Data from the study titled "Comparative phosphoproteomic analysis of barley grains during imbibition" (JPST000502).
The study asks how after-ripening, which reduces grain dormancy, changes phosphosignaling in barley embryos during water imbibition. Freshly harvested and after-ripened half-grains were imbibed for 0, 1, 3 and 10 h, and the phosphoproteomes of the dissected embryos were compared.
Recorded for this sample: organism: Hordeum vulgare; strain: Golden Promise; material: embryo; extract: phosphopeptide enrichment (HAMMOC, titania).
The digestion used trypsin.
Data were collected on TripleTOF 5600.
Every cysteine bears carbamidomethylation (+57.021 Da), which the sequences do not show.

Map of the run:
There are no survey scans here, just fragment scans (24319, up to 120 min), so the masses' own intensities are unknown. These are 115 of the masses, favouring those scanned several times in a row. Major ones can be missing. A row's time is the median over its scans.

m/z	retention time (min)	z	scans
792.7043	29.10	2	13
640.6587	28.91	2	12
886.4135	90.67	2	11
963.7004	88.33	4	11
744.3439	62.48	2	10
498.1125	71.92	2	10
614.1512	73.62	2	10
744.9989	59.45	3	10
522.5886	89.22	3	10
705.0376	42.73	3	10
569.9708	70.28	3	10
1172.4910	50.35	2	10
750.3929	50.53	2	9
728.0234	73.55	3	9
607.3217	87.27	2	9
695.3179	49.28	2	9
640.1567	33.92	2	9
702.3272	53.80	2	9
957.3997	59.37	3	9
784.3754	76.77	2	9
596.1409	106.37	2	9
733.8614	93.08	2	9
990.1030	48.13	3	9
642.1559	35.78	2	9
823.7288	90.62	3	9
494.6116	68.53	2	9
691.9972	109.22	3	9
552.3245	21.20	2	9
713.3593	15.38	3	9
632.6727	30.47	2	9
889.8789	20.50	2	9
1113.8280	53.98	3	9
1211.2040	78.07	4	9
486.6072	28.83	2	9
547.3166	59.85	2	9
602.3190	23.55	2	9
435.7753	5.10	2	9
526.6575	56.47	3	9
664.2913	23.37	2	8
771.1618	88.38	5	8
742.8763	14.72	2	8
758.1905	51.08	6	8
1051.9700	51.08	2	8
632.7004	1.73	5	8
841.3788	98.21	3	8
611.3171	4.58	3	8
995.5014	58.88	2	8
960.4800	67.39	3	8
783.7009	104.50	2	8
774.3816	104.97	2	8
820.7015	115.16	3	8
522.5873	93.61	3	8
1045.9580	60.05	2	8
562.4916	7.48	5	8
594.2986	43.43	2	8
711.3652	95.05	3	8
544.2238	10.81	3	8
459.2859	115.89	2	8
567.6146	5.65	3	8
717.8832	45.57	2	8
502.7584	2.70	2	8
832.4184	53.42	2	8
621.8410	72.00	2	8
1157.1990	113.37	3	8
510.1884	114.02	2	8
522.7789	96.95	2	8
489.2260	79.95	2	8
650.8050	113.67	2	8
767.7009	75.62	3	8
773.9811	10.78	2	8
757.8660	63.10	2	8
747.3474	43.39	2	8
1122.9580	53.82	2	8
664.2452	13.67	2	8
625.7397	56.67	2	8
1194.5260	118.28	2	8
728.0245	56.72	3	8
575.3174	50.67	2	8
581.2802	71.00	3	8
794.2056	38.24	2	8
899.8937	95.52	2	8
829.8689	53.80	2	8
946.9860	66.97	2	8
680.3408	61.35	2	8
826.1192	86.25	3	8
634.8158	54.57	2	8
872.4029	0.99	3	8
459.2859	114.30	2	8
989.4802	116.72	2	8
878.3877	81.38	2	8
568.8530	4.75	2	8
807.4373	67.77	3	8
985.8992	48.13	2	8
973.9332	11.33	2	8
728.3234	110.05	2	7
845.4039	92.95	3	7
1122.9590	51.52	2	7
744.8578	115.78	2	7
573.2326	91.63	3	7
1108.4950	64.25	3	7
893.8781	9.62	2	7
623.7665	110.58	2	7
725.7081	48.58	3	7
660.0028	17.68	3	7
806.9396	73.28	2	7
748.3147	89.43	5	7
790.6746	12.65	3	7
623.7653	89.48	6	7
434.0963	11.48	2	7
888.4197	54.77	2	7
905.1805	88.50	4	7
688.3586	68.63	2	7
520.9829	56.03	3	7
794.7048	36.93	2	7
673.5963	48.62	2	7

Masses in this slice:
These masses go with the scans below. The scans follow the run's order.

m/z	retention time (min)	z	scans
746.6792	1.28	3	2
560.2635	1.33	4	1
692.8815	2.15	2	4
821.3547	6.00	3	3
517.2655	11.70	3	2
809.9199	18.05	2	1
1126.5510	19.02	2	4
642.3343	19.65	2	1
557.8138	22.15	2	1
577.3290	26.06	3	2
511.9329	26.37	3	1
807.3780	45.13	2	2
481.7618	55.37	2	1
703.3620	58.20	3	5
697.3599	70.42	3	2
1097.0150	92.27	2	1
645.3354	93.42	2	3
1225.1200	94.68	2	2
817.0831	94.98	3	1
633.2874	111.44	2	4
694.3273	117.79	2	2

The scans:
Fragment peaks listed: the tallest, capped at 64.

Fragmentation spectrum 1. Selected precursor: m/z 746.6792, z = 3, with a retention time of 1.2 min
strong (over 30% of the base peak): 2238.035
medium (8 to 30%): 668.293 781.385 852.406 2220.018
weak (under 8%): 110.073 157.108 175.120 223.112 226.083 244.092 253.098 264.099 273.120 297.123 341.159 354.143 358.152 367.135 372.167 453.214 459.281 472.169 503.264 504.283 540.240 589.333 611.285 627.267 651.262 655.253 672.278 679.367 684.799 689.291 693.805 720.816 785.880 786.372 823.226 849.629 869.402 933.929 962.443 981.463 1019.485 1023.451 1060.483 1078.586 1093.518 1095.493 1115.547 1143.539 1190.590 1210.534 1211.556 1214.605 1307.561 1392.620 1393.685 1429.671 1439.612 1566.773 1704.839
Proposed sequence: ENAGYHSLRDNEAIGASYDR (high, 99%)
Labelled peaks:
  110.07 imm H
  157.11 y1-H2O
  175.12 y1
  226.08 b2-H2O
  244.09 b2
  273.12 y2-NH3
  297.12 b3-H2O
  354.14 b4-H2O
  358.15 GYH internal
  453.21 y3
  540.24 y4
  611.29 y5
  651.26 y6-NH3
  655.25 b6-NH3
  668.29 y6
  672.28 b6
  684.80 b12-H2O++
  693.81 b12++
  720.82 b13-NH3++
  781.39 y7
  785.88 b14++
  852.41 y8
  933.93 y16++
  962.44 y17++
  981.46 y9
  1023.45 b19-H2O++
  1095.49 y10
  1143.54 b10
  1210.53 y11
  1439.61 b13-H2O
  1566.77 y14

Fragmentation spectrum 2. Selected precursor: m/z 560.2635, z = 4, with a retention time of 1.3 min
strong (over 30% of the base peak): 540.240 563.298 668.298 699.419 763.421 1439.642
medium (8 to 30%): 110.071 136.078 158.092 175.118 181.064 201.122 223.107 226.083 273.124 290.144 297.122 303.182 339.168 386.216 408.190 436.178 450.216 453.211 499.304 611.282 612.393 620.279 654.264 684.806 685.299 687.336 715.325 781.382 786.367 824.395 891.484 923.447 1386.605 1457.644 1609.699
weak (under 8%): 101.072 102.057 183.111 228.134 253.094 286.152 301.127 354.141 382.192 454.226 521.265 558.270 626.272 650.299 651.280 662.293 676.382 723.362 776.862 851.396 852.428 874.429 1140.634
The same neutral mass as scan 1, at another charge and at about the same time. The peaks in common include that scan's y1, y3, y4, y5, y6 and y7.
Proposed sequence: ENAGYHSLRDNEAIGASYDR (fairly high, 90%)
Labelled peaks:
  102.06 a1
  110.07 imm H
  136.08 imm Y
  158.09 y1-NH3
  175.12 y1
  201.12 SL internal
  226.08 b2-H2O
  273.12 y2-NH3
  290.14 y2
  297.12 b3-H2O
  354.14 b4-H2O
  382.19 y7-H2O++
  436.18 y3-NH3
  453.21 y3
  540.24 y4
  611.28 y5
  620.28 b11-H2O++
  650.30 b18+++
  651.28 y6-NH3
  654.26 b6-H2O
  668.30 y6
  684.81 b12-H2O++
  685.30 b12-NH3++
  776.86 b14-H2O++
  781.38 y7
  852.43 y8
  1386.61 b12
  1439.64 b13-H2O
  1457.64 b13

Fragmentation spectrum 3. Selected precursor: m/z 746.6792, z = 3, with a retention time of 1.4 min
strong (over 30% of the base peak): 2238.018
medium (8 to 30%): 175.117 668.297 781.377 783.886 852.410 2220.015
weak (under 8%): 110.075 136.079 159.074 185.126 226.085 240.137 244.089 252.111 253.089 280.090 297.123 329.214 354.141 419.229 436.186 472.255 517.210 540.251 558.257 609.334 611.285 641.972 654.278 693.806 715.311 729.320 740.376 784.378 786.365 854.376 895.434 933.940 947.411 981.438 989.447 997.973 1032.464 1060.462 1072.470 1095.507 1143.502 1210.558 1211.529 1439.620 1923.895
The same precursor as scan 1 and at about the same time. The peaks in common include that scan's y1, y4, y5, y6, y7, y8, y10 and y16++.
Proposed sequence: ENAGYHSLRDNEAIGASYDR (high, 99%)
Labelled peaks:
  175.12 y1
  226.09 b2-H2O
  244.09 b2
  297.12 b3-H2O
  354.14 b4-H2O
  436.19 y3-NH3
  472.26 SLRD internal
  517.21 b5-H2O
  540.25 y4
  611.29 y5
  641.97 y17+++
  668.30 y6
  693.81 b12++
  729.32 b13++
  740.38 y13++
  781.38 y7
  783.89 y14++
  852.41 y8
  854.38 b8-H2O
  933.94 y16++
  989.45 y18-NH3++
  997.97 y18++
  1032.46 b19++
  1095.51 y10
  1143.50 b10
  1439.62 b13-H2O
  1923.90 y17
  2238.02 precursor

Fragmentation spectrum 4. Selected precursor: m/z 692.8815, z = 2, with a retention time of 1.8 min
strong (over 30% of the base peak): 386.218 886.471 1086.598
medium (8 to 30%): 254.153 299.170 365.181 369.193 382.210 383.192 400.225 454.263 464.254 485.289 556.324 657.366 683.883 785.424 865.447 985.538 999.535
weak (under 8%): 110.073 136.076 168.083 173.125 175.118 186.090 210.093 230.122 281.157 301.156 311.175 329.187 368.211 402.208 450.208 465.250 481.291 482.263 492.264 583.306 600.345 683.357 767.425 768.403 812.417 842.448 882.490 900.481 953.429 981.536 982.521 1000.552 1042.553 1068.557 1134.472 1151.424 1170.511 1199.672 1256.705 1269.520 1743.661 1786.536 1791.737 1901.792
Proposed sequence: QGITVTQTAVPGGR (high, 99%)
Labelled peaks:
  175.12 y1
  186.09 b2
  281.16 b3-H2O
  299.17 b3
  329.19 y7++
  369.19 y4-NH3
  382.21 b4-H2O
  383.19 b4-NH3
  386.22 y4
  400.23 b4
  482.26 b5-NH3
  485.29 y5
  556.32 y6
  583.31 b6-NH3
  600.35 b6
  657.37 y7
  683.88 precursor-H2O++
  767.43 y8-H2O
  768.40 y8-NH3
  785.42 y8
  812.42 b8-NH3
  886.47 y9
  900.48 b9
  981.54 b10-H2O
  982.52 b10-NH3
  985.54 y10
  999.54 b10
  1086.60 y11
  1199.67 y12
  1256.71 y13

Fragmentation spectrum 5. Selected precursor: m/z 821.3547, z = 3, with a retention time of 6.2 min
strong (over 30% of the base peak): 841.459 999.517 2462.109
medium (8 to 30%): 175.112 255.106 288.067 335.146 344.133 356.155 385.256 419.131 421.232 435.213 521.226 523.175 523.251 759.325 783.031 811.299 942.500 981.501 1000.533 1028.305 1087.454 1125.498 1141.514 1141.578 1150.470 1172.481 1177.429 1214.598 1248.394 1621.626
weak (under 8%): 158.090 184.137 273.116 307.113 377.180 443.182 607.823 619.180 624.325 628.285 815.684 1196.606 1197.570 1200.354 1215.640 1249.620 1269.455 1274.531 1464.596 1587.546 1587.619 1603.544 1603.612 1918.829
Proposed sequence: NASTSSDM[+15.9949]SS[+79.9663]LASQGTPSNSAPLR (very low, 25%); NASTSSDM[+15.9949]S[+79.9663]SLASQGTPSNSAPLR (very low, 20%); NASTS[+79.9663]SDM[+15.9949]SSLASQGTPSNSAPLR (very low, 15%); NASTSS[+79.9663]DM[+15.9949]SSLASQGTPSNSAPLR (very low, 15%); none of these (very low, 25%)
Labelled peaks under the best match:
  158.09 a2
  255.11 b3-H2O
  273.12 b3
  356.16 b4-H2O
  385.26 y3
  421.23 y8++
  443.18 b5-H2O
  815.68 precursor-NH3+++
  841.46 y8
  942.50 y9
  981.50 y10-H2O
  999.52 y10
  1125.50 y23-H3PO4++
  1150.47 b12-H3PO4
  1177.43 b11
  1196.61 y12-H2O
  1197.57 y12-NH3
  1214.60 y12
  1603.61 b16-H2O
  1621.63 b16

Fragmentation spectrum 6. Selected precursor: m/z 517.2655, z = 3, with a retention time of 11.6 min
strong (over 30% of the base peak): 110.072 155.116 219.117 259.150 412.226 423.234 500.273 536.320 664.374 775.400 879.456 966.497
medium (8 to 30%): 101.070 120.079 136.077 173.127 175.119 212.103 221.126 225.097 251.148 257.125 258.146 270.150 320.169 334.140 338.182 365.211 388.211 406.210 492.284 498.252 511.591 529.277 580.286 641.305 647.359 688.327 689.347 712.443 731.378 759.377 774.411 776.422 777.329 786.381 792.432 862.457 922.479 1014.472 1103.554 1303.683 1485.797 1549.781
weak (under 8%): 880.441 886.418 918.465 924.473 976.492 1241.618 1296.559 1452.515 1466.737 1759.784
Proposed sequence: M[+15.9949]VSIHSSQQIFTR (high, 99%)
Labelled peaks:
  101.07 imm Q
  110.07 imm H
  120.08 imm F
  175.12 y1
  219.12 a2
  225.10 HS internal
  251.15 IH internal
  257.13 QQ internal
  320.17 SIH-H2O internal
  334.14 b3
  338.18 SIH internal
  388.21 y6-NH3++
  406.21 y3-NH3
  423.23 y3
  511.59 precursor-NH3+++
  536.32 y4
  647.36 y5-NH3
  664.37 y5
  688.33 b12++
  774.41 y6-H2O
  775.40 y6-NH3
  792.43 y6
  862.46 y7-NH3
  879.46 y7
  886.42 b8
  966.50 y8
  1014.47 b9
  1103.55 y9
  1303.68 y11
  1549.78 precursor

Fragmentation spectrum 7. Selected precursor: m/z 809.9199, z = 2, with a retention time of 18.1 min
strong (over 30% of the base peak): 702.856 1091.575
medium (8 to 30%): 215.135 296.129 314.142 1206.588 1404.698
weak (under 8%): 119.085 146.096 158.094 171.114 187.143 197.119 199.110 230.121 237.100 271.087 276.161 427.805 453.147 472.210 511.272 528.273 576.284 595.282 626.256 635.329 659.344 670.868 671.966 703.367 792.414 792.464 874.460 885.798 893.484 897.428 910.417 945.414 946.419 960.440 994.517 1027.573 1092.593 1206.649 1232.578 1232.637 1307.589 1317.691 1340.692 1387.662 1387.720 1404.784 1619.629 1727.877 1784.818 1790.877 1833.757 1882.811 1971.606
Proposed sequence: TLPTDPTTTNM[+15.9949]LVAK (fairly high, 90%)
Labelled peaks:
  171.11 VA internal
  187.14 a2
  215.14 b2
  528.27 b5
  595.28 y11-NH3++
  702.86 y13++
  792.41 y7
  893.48 y8
  994.52 y9
  1027.57 y10-CH4SO
  1091.58 y10
  1206.59 y11
  1340.69 y13-CH4SO
  1387.66 y13-NH3
  1404.70 y13

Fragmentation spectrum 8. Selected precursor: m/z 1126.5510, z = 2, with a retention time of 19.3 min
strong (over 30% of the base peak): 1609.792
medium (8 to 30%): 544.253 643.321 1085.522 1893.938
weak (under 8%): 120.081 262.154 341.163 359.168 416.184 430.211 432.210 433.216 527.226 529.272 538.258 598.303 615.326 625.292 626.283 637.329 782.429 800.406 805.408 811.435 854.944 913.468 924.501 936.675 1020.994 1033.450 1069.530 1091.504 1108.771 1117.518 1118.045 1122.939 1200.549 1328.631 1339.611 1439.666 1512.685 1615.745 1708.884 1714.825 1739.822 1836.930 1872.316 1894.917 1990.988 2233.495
Proposed sequence: NPFGQVPALQDGDLYVFESR (high, 99%)
Labelled peaks:
  120.08 imm F
  262.15 y2
  341.16 b3-H2O
  359.17 b3
  430.21 PFGQ internal
  527.23 b5-NH3
  538.26 y4
  544.25 b5
  615.33 a6
  626.28 b6-NH3
  637.33 y5
  643.32 b6
  800.41 y6
  805.41 y14++
  854.94 y15++
  913.47 y7
  924.50 b9
  1020.99 y18++
  1069.53 y19++
  1085.52 y9
  1118.05 precursor-NH3++
  1200.55 y10
  1328.63 y11
  1339.61 b13
  1609.79 y14
  1615.75 b15
  1708.88 y15
  1714.83 b16
  1836.93 y16
  1893.94 y17
  1990.99 b18

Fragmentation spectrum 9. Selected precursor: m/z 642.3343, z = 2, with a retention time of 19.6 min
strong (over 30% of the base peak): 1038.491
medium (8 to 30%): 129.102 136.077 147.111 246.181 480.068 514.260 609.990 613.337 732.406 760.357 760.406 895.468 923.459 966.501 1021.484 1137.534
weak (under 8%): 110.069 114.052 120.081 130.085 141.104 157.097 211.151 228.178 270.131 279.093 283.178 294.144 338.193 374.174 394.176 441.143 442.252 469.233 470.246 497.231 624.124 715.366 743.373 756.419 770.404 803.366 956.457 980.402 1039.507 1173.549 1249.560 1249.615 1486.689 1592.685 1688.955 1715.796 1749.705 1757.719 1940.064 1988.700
Proposed sequence: RVEEVFYDVK (high, 99%)
Labelled peaks:
  120.08 imm F
  129.10 y1-H2O
  130.09 y1-NH3
  136.08 imm Y
  147.11 y1
  228.18 a2
  246.18 y2
  497.23 b4-NH3
  514.26 b4
  613.34 b5
  732.41 a6
  743.37 b6-NH3
  760.41 b6
  770.40 y6
  895.47 a7
  923.46 b7
  1038.49 b8

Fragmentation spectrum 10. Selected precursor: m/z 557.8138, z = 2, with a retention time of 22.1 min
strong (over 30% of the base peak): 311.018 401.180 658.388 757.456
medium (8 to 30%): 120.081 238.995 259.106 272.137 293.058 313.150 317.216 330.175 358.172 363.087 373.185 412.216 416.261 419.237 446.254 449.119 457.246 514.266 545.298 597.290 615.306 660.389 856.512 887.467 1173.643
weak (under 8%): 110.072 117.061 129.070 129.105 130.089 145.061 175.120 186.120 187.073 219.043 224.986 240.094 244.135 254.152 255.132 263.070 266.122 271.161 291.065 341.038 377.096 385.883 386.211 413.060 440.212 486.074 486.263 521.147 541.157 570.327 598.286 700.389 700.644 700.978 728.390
Proposed sequence: SGNVVIEQLR (high, 99%)
Labelled peaks:
  145.06 b2
  175.12 y1
  259.11 b3
  330.18 a4
  358.17 b4
  416.26 y3
  440.21 b5-NH3
  457.25 b5
  545.30 y4
  570.33 b6
  658.39 y5
  757.46 y6
  856.51 y7

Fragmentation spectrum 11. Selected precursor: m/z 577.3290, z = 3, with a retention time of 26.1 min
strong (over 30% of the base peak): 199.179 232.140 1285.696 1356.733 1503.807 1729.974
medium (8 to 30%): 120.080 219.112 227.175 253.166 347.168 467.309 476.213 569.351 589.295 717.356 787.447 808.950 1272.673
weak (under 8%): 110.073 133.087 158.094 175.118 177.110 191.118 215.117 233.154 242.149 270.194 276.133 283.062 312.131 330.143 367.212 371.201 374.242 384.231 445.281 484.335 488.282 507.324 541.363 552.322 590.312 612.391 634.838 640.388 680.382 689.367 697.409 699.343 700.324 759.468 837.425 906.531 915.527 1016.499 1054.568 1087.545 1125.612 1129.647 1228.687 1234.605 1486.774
Proposed sequence: no reliable match

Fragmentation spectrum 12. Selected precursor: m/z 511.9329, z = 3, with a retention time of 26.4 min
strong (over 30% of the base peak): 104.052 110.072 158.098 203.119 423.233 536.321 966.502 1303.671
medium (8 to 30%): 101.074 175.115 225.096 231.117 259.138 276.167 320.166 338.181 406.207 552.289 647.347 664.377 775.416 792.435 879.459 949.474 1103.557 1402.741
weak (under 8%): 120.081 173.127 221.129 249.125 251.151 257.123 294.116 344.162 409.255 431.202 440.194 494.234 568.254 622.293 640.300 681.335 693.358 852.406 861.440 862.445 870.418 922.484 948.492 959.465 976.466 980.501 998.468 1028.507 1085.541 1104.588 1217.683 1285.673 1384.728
Relative to scan 6, the neutral mass is about 16.00 Da lighter. Recurring here: scan 6's y3, y4, y5, y6, y7, y8, y9 and y11. Moved by the same mass: that scan's b8 to 870.42, b9 to 998.47.
Proposed sequence: MVSIHSSQQIFTR (high, 99%)
Labelled peaks:
  104.05 imm M
  110.07 imm H
  120.08 imm F
  203.12 a2
  221.13 FT-CO internal
  225.10 HS internal
  231.12 b2
  249.13 FT internal
  251.15 IH internal
  257.12 QQ internal
  259.14 y2-NH3
  276.17 y2
  338.18 SIH internal
  406.21 y3-NH3
  423.23 y3
  536.32 y4
  552.29 y9++
  647.35 y5-NH3
  664.38 y5
  693.36 y12-NH3++
  775.42 y6-NH3
  792.44 y6
  852.41 b8-H2O
  862.45 y7-NH3
  870.42 b8
  879.46 y7
  948.49 y8-H2O
  949.47 y8-NH3
  966.50 y8
  998.47 b9
  1085.54 y9-H2O
  1103.56 y9
  1285.67 y11-H2O
  1303.67 y11
  1384.73 y12-H2O
  1402.74 y12

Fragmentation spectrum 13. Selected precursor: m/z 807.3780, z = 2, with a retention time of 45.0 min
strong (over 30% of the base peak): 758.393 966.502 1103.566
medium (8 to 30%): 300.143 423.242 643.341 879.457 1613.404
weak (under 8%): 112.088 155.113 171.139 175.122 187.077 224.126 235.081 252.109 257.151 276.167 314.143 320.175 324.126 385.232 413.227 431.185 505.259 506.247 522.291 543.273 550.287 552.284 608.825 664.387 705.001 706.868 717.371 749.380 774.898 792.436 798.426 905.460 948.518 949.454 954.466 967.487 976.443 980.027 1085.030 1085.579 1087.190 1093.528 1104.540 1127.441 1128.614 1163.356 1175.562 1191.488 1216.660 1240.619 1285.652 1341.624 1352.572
Against scan 12, the neutral mass is about 79.96 Da heavier. Recurring here: that scan's y2, y3, y5, y6, y7, y8, y9 and y9++.
Proposed sequence: MVS[+79.9663]IHSSQQIFTR (high, 99%)
Labelled peaks:
  112.09 imm R-NH3
  175.12 y1
  276.17 y2
  300.14 b3-H3PO4
  413.23 b4-H3PO4
  423.24 y3
  543.27 y9-H2O++
  550.29 b5-H3PO4
  552.28 y9++
  608.83 y10++
  643.34 y11-H3PO4++
  664.39 y5
  758.39 precursor-H3PO4++
  792.44 y6
  879.46 y7
  966.50 y8
  1093.53 b10-H3PO4
  1103.57 y9
  1216.66 y10
  1240.62 b11-H3PO4
  1285.65 y11-H3PO4

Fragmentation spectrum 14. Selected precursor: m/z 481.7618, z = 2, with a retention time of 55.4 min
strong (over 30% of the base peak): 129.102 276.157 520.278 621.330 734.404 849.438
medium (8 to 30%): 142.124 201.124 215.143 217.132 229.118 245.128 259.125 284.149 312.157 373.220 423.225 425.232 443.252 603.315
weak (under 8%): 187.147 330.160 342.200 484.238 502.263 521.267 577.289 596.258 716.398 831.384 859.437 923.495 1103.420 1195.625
Proposed sequence: IDLTPFKE (high, 99%)
Labelled peaks:
  201.12 a2
  229.12 b2
  245.13 PF internal
  259.13 y2-NH3
  276.16 y2
  342.20 b3
  423.23 y3
  443.25 b4
  502.26 y4-H2O
  520.28 y4
  603.32 y5-H2O
  621.33 y5
  716.40 y6-H2O
  734.40 y6
  849.44 y7

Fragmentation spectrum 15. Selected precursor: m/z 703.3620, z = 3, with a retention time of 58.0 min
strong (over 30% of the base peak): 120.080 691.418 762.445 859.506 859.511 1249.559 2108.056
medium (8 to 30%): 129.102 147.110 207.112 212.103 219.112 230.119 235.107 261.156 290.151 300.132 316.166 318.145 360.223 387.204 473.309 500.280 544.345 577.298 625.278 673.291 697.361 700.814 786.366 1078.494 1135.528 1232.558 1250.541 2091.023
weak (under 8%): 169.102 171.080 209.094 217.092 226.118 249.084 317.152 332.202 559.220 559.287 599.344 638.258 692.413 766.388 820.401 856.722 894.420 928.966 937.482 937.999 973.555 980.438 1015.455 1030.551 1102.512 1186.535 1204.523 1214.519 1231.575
Proposed sequence: FSTQIKDEEGNPAFAIVNK (high, 99%)
Labelled peaks:
  120.08 imm F
  129.10 y1-H2O
  147.11 y1
  207.11 a2
  212.10 NP internal
  219.11 AF internal
  235.11 b2
  261.16 y2
  290.15 AFA internal
  316.17 PAF internal
  318.15 b3-H2O
  360.22 y3
  387.20 PAFA internal
  473.31 y4
  544.35 y5
  559.29 b5-H2O
  577.30 b5
  625.28 b11++
  691.42 y6
  697.36 precursor-H2O+++
  700.81 b13-NH3++
  762.45 y7
  766.39 y14++
  859.51 y8
  928.97 y17-NH3++
  937.48 y17++
  973.56 y9
  1030.55 y10
  1078.49 b9
  1135.53 b10
  1231.58 b11-H2O
  1232.56 b11-NH3
  1249.56 b11
  2108.06 precursor

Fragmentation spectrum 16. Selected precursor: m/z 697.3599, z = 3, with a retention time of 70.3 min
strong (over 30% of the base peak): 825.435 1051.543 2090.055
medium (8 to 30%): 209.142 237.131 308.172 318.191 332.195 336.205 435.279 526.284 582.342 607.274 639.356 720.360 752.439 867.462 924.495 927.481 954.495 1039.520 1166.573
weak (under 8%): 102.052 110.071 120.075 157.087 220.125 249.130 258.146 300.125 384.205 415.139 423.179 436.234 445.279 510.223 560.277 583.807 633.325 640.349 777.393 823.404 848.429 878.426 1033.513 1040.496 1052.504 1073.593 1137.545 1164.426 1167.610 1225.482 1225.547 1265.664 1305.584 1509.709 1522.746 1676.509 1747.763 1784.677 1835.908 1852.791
Proposed sequence: HVVVFGGEVDPSDLGHLGAGK (high, 99%)
Labelled peaks:
  110.07 imm H
  209.14 a2
  237.13 b2
  258.15 y3-NH3
  308.17 LGH internal
  318.19 b3-H2O
  332.20 y4
  336.21 b3
  435.28 b4
  445.28 y5
  526.28 y11++
  582.34 b5
  633.33 y13++
  639.36 b6
  752.44 y8
  823.40 b16++
  825.44 b8
  867.46 y9
  924.50 b9
  927.48 y19++
  954.50 y10
  1039.52 b10
  1051.54 y11
  1166.57 y12
  1265.66 y13
  1835.91 y19-H2O

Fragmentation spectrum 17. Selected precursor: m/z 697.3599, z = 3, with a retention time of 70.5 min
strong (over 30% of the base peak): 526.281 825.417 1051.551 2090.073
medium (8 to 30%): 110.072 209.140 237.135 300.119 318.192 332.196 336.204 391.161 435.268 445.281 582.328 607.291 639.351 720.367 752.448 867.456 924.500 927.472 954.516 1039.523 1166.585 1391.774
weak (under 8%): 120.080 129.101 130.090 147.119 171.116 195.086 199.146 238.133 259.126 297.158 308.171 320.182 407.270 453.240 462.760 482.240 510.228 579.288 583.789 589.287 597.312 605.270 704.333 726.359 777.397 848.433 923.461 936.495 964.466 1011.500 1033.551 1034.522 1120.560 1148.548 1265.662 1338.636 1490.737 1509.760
Same precursor as scan 16 and at about the same time. Shared peaks include that scan's y8, y9, y10, y11, y11++, y12, y13 and y19++.
Proposed sequence: HVVVFGGEVDPSDLGHLGAGK (high, 99%)
Labelled peaks:
  110.07 imm H
  120.08 imm F
  129.10 y1-H2O
  195.09 GH internal
  199.15 VV internal
  209.14 a2
  237.14 b2
  300.12 DPS internal
  308.17 LGH internal
  318.19 b3-H2O
  320.18 b6++
  332.20 y4
  336.20 b3
  391.16 FGGE internal
  435.27 b4
  445.28 y5
  526.28 y11++
  582.33 b5
  583.79 y12++
  639.35 b6
  726.36 b14++
  752.45 y8
  825.42 b8
  867.46 y9
  924.50 b9
  927.47 y19++
  936.50 y10-H2O
  954.52 y10
  1033.55 y11-H2O
  1034.52 y11-NH3
  1039.52 b10
  1051.55 y11
  1148.55 y12-H2O
  1166.59 y12
  1265.66 y13
  1338.64 b13
  1490.74 b15-H2O
  2090.07 precursor

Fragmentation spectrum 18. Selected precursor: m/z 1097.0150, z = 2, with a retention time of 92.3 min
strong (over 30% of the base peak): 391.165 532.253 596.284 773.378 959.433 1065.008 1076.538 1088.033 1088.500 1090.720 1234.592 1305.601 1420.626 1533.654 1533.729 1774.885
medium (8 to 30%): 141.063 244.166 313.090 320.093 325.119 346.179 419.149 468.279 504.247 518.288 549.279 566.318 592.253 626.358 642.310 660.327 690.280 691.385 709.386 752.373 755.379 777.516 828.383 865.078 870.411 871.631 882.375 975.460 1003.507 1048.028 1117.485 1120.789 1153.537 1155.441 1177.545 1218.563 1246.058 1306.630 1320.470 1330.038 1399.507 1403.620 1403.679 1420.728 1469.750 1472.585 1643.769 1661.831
Proposed sequence: M[+15.9949]GDVLQIDAGTTFYM[+15.9949]VNTGK (high, 99%)
Labelled peaks:
  141.06 b2-CH4SO
  320.09 b3
  391.17 a4
  419.15 b4
  504.25 a5
  518.29 y5
  532.25 b5
  709.39 b7-CH4SO
  755.38 b7-H2O
  773.38 b7
  828.38 y7
  870.41 b8-H2O
  959.43 b9
  975.46 y8
  1065.01 precursor-CH4SO++
  1088.50 precursor-NH3++
  1177.55 y10
  1218.56 b12
  1234.59 y11
  1305.60 y12
  1403.62 y13-NH3
  1420.63 y13
  1533.73 y14
  1643.77 y15-H2O
  1774.89 y16

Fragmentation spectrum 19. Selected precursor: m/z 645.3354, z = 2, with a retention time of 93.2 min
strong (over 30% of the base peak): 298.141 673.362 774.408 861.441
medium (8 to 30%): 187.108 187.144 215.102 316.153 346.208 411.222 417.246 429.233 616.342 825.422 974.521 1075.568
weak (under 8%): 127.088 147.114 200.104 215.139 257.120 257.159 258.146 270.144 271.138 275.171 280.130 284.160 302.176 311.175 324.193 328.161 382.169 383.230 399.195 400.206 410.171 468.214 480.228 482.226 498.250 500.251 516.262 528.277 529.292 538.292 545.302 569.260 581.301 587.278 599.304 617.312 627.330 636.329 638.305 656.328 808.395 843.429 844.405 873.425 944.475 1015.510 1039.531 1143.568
Proposed sequence: DVTLSTGAQAAQK (high, 99%)
Labelled peaks:
  147.11 y1
  187.11 a2
  187.14 TL-CO internal
  200.10 AQ internal
  215.10 b2
  215.14 TL internal
  257.16 y2-H2O
  258.15 y2-NH3
  271.14 AQA internal
  275.17 y2
  298.14 b3-H2O
  316.15 b3
  328.16 GAQA internal
  346.21 y3
  399.20 QAAQ internal
  411.22 b4-H2O
  417.25 y4
  429.23 b4
  498.25 b5-H2O
  516.26 b5
  528.28 y5-NH3
  529.29 y11-H2O++
  538.29 y11++
  545.30 y5
  599.30 b6-H2O
  616.34 y6
  617.31 b6
  636.33 precursor-H2O++
  656.33 b7-H2O
  673.36 y7
  774.41 y8
  843.43 y9-H2O
  844.41 y9-NH3
  861.44 y9
  873.43 b9
  944.48 b10
  974.52 y10
  1015.51 b11
  1075.57 y11
  1143.57 b12

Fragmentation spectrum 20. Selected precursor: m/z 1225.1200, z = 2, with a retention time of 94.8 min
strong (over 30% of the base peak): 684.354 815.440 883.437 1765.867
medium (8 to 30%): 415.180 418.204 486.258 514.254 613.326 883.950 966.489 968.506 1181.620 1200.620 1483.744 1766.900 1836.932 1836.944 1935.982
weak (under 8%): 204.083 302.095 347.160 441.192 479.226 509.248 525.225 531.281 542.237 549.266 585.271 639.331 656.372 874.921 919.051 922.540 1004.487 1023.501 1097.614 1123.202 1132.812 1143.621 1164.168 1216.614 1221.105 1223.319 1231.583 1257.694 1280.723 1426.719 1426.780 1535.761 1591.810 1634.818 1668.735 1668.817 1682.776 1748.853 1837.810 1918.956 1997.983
Proposed sequence: DEGLVVAPGQGPEGQTVGNIIAGDR (high, 99%)
Labelled peaks:
  302.10 b3
  415.18 b4
  418.20 y4
  486.26 a5
  514.25 b5
  531.28 y5
  613.33 b6
  684.35 b7
  815.44 y8
  874.92 y18-NH3++
  883.44 y18++
  966.49 b10
  968.51 y20++
  1023.50 b11
  1143.62 y11
  1200.62 y12
  1216.61 precursor-NH3++
  1231.58 b13-H2O
  1426.72 y14
  1483.74 y15
  1535.76 b16
  1634.82 b17
  1668.82 y17
  1748.85 y18-NH3
  1765.87 y18
  1836.93 y19
  1918.96 b20
  1935.98 y20

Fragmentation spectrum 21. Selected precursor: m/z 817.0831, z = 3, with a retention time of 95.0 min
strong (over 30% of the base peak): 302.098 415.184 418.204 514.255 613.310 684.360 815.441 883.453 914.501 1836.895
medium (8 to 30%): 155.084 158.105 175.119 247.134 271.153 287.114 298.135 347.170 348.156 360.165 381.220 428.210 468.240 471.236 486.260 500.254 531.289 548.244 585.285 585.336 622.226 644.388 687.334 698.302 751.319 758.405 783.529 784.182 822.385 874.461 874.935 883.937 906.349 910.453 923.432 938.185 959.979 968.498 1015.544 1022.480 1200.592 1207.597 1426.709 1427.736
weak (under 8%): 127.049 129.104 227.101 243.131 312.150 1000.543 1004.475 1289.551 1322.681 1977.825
The same neutral mass as scan 20, at another charge and at about the same time. Recurring here: scan 20's b7, y4, y5, y8, y14, y18++, y19 and y20++.
Proposed sequence: DEGLVVAPGQGPEGQTVGNIIAGDR (high, 99%)
Labelled peaks:
  175.12 y1
  227.10 PE internal
  302.10 b3
  347.17 y3
  415.18 b4
  418.20 y4
  514.26 b5
  531.29 y5
  613.31 b6
  684.36 b7
  758.41 y7
  815.44 y8
  874.94 y18-NH3++
  883.45 y18++
  910.45 y19-NH3++
  914.50 y9
  959.98 y20-NH3++
  968.50 y20++
  1015.54 y10
  1426.71 y14
  1836.90 y19

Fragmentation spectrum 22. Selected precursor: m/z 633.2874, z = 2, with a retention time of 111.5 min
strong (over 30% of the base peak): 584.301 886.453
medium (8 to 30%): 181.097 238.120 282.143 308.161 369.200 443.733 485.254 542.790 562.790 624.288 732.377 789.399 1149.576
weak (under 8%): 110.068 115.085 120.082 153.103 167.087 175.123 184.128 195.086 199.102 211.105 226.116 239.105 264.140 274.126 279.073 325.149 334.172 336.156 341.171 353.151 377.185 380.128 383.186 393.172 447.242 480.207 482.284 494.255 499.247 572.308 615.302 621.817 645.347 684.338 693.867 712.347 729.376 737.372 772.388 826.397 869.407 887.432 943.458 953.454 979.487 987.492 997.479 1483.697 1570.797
Proposed sequence: T[+79.9663]PTPGSYLGHR (high, 99%)
Labelled peaks:
  181.10 b2-H3PO4
  195.09 GH internal
  279.07 b2
  282.14 b3-H3PO4
  369.20 y3
  443.73 y8++
  482.28 y4
  485.25 y9-H2O++
  494.26 y9++
  584.30 precursor-H3PO4++
  624.29 precursor-H2O++
  645.35 y5
  732.38 y6
  789.40 y7
  886.45 y8
  987.49 y9

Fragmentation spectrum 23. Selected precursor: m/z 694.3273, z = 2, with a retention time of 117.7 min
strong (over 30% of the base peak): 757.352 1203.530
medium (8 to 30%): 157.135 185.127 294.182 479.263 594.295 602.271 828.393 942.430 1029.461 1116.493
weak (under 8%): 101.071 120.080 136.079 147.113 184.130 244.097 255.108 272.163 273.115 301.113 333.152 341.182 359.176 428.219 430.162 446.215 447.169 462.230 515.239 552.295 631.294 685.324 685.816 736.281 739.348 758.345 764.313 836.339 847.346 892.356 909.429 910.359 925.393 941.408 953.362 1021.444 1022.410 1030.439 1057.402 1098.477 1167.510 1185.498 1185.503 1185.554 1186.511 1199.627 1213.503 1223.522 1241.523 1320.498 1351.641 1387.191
Proposed sequence: AISSSNAYDGQFK (high, 99%)
Labelled peaks:
  101.07 imm Q
  120.08 imm F
  147.11 y1
  157.14 a2
  185.13 b2
  272.16 b3
  294.18 y2
  301.11 DGQ internal
  341.18 b4-H2O
  428.22 b5-H2O
  462.23 y4-NH3
  479.26 y4
  515.24 y9++
  594.30 y5
  602.27 y11++
  631.29 b7
  685.32 precursor-H2O++
  685.82 precursor-NH3++
  739.35 y6-H2O
  757.35 y6
  828.39 y7
  892.36 b9-NH3
  925.39 y8-NH3
  942.43 y8
  1029.46 y9
  1098.48 y10-H2O
  1116.49 y10
  1185.50 y11-H2O
  1186.51 y11-NH3
  1203.53 y11
  1223.52 b12-H2O
  1241.52 b12

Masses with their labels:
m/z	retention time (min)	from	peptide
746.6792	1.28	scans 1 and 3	ENAGYHSLRDNEAIGASYDR
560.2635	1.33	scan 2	ENAGYHSLRDNEAIGASYDR
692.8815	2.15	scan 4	QGITVTQTAVPGGR
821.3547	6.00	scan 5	NASTSSDM[+15.9949]SS[+79.9663]LASQGTPSNSAPLR (only a guess)
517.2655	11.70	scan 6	M[+15.9949]VSIHSSQQIFTR
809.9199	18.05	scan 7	TLPTDPTTTNM[+15.9949]LVAK
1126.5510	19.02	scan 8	NPFGQVPALQDGDLYVFESR
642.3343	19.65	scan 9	RVEEVFYDVK
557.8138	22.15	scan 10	SGNVVIEQLR
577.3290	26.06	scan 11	unknown
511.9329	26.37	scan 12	MVSIHSSQQIFTR
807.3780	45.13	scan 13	MVS[+79.9663]IHSSQQIFTR
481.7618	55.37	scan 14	IDLTPFKE
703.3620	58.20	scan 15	FSTQIKDEEGNPAFAIVNK
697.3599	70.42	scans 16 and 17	HVVVFGGEVDPSDLGHLGAGK
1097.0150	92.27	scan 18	M[+15.9949]GDVLQIDAGTTFYM[+15.9949]VNTGK
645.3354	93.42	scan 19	DVTLSTGAQAAQK
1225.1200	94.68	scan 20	DEGLVVAPGQGPEGQTVGNIIAGDR
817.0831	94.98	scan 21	DEGLVVAPGQGPEGQTVGNIIAGDR
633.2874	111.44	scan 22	T[+79.9663]PTPGSYLGHR
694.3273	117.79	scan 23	AISSSNAYDGQFK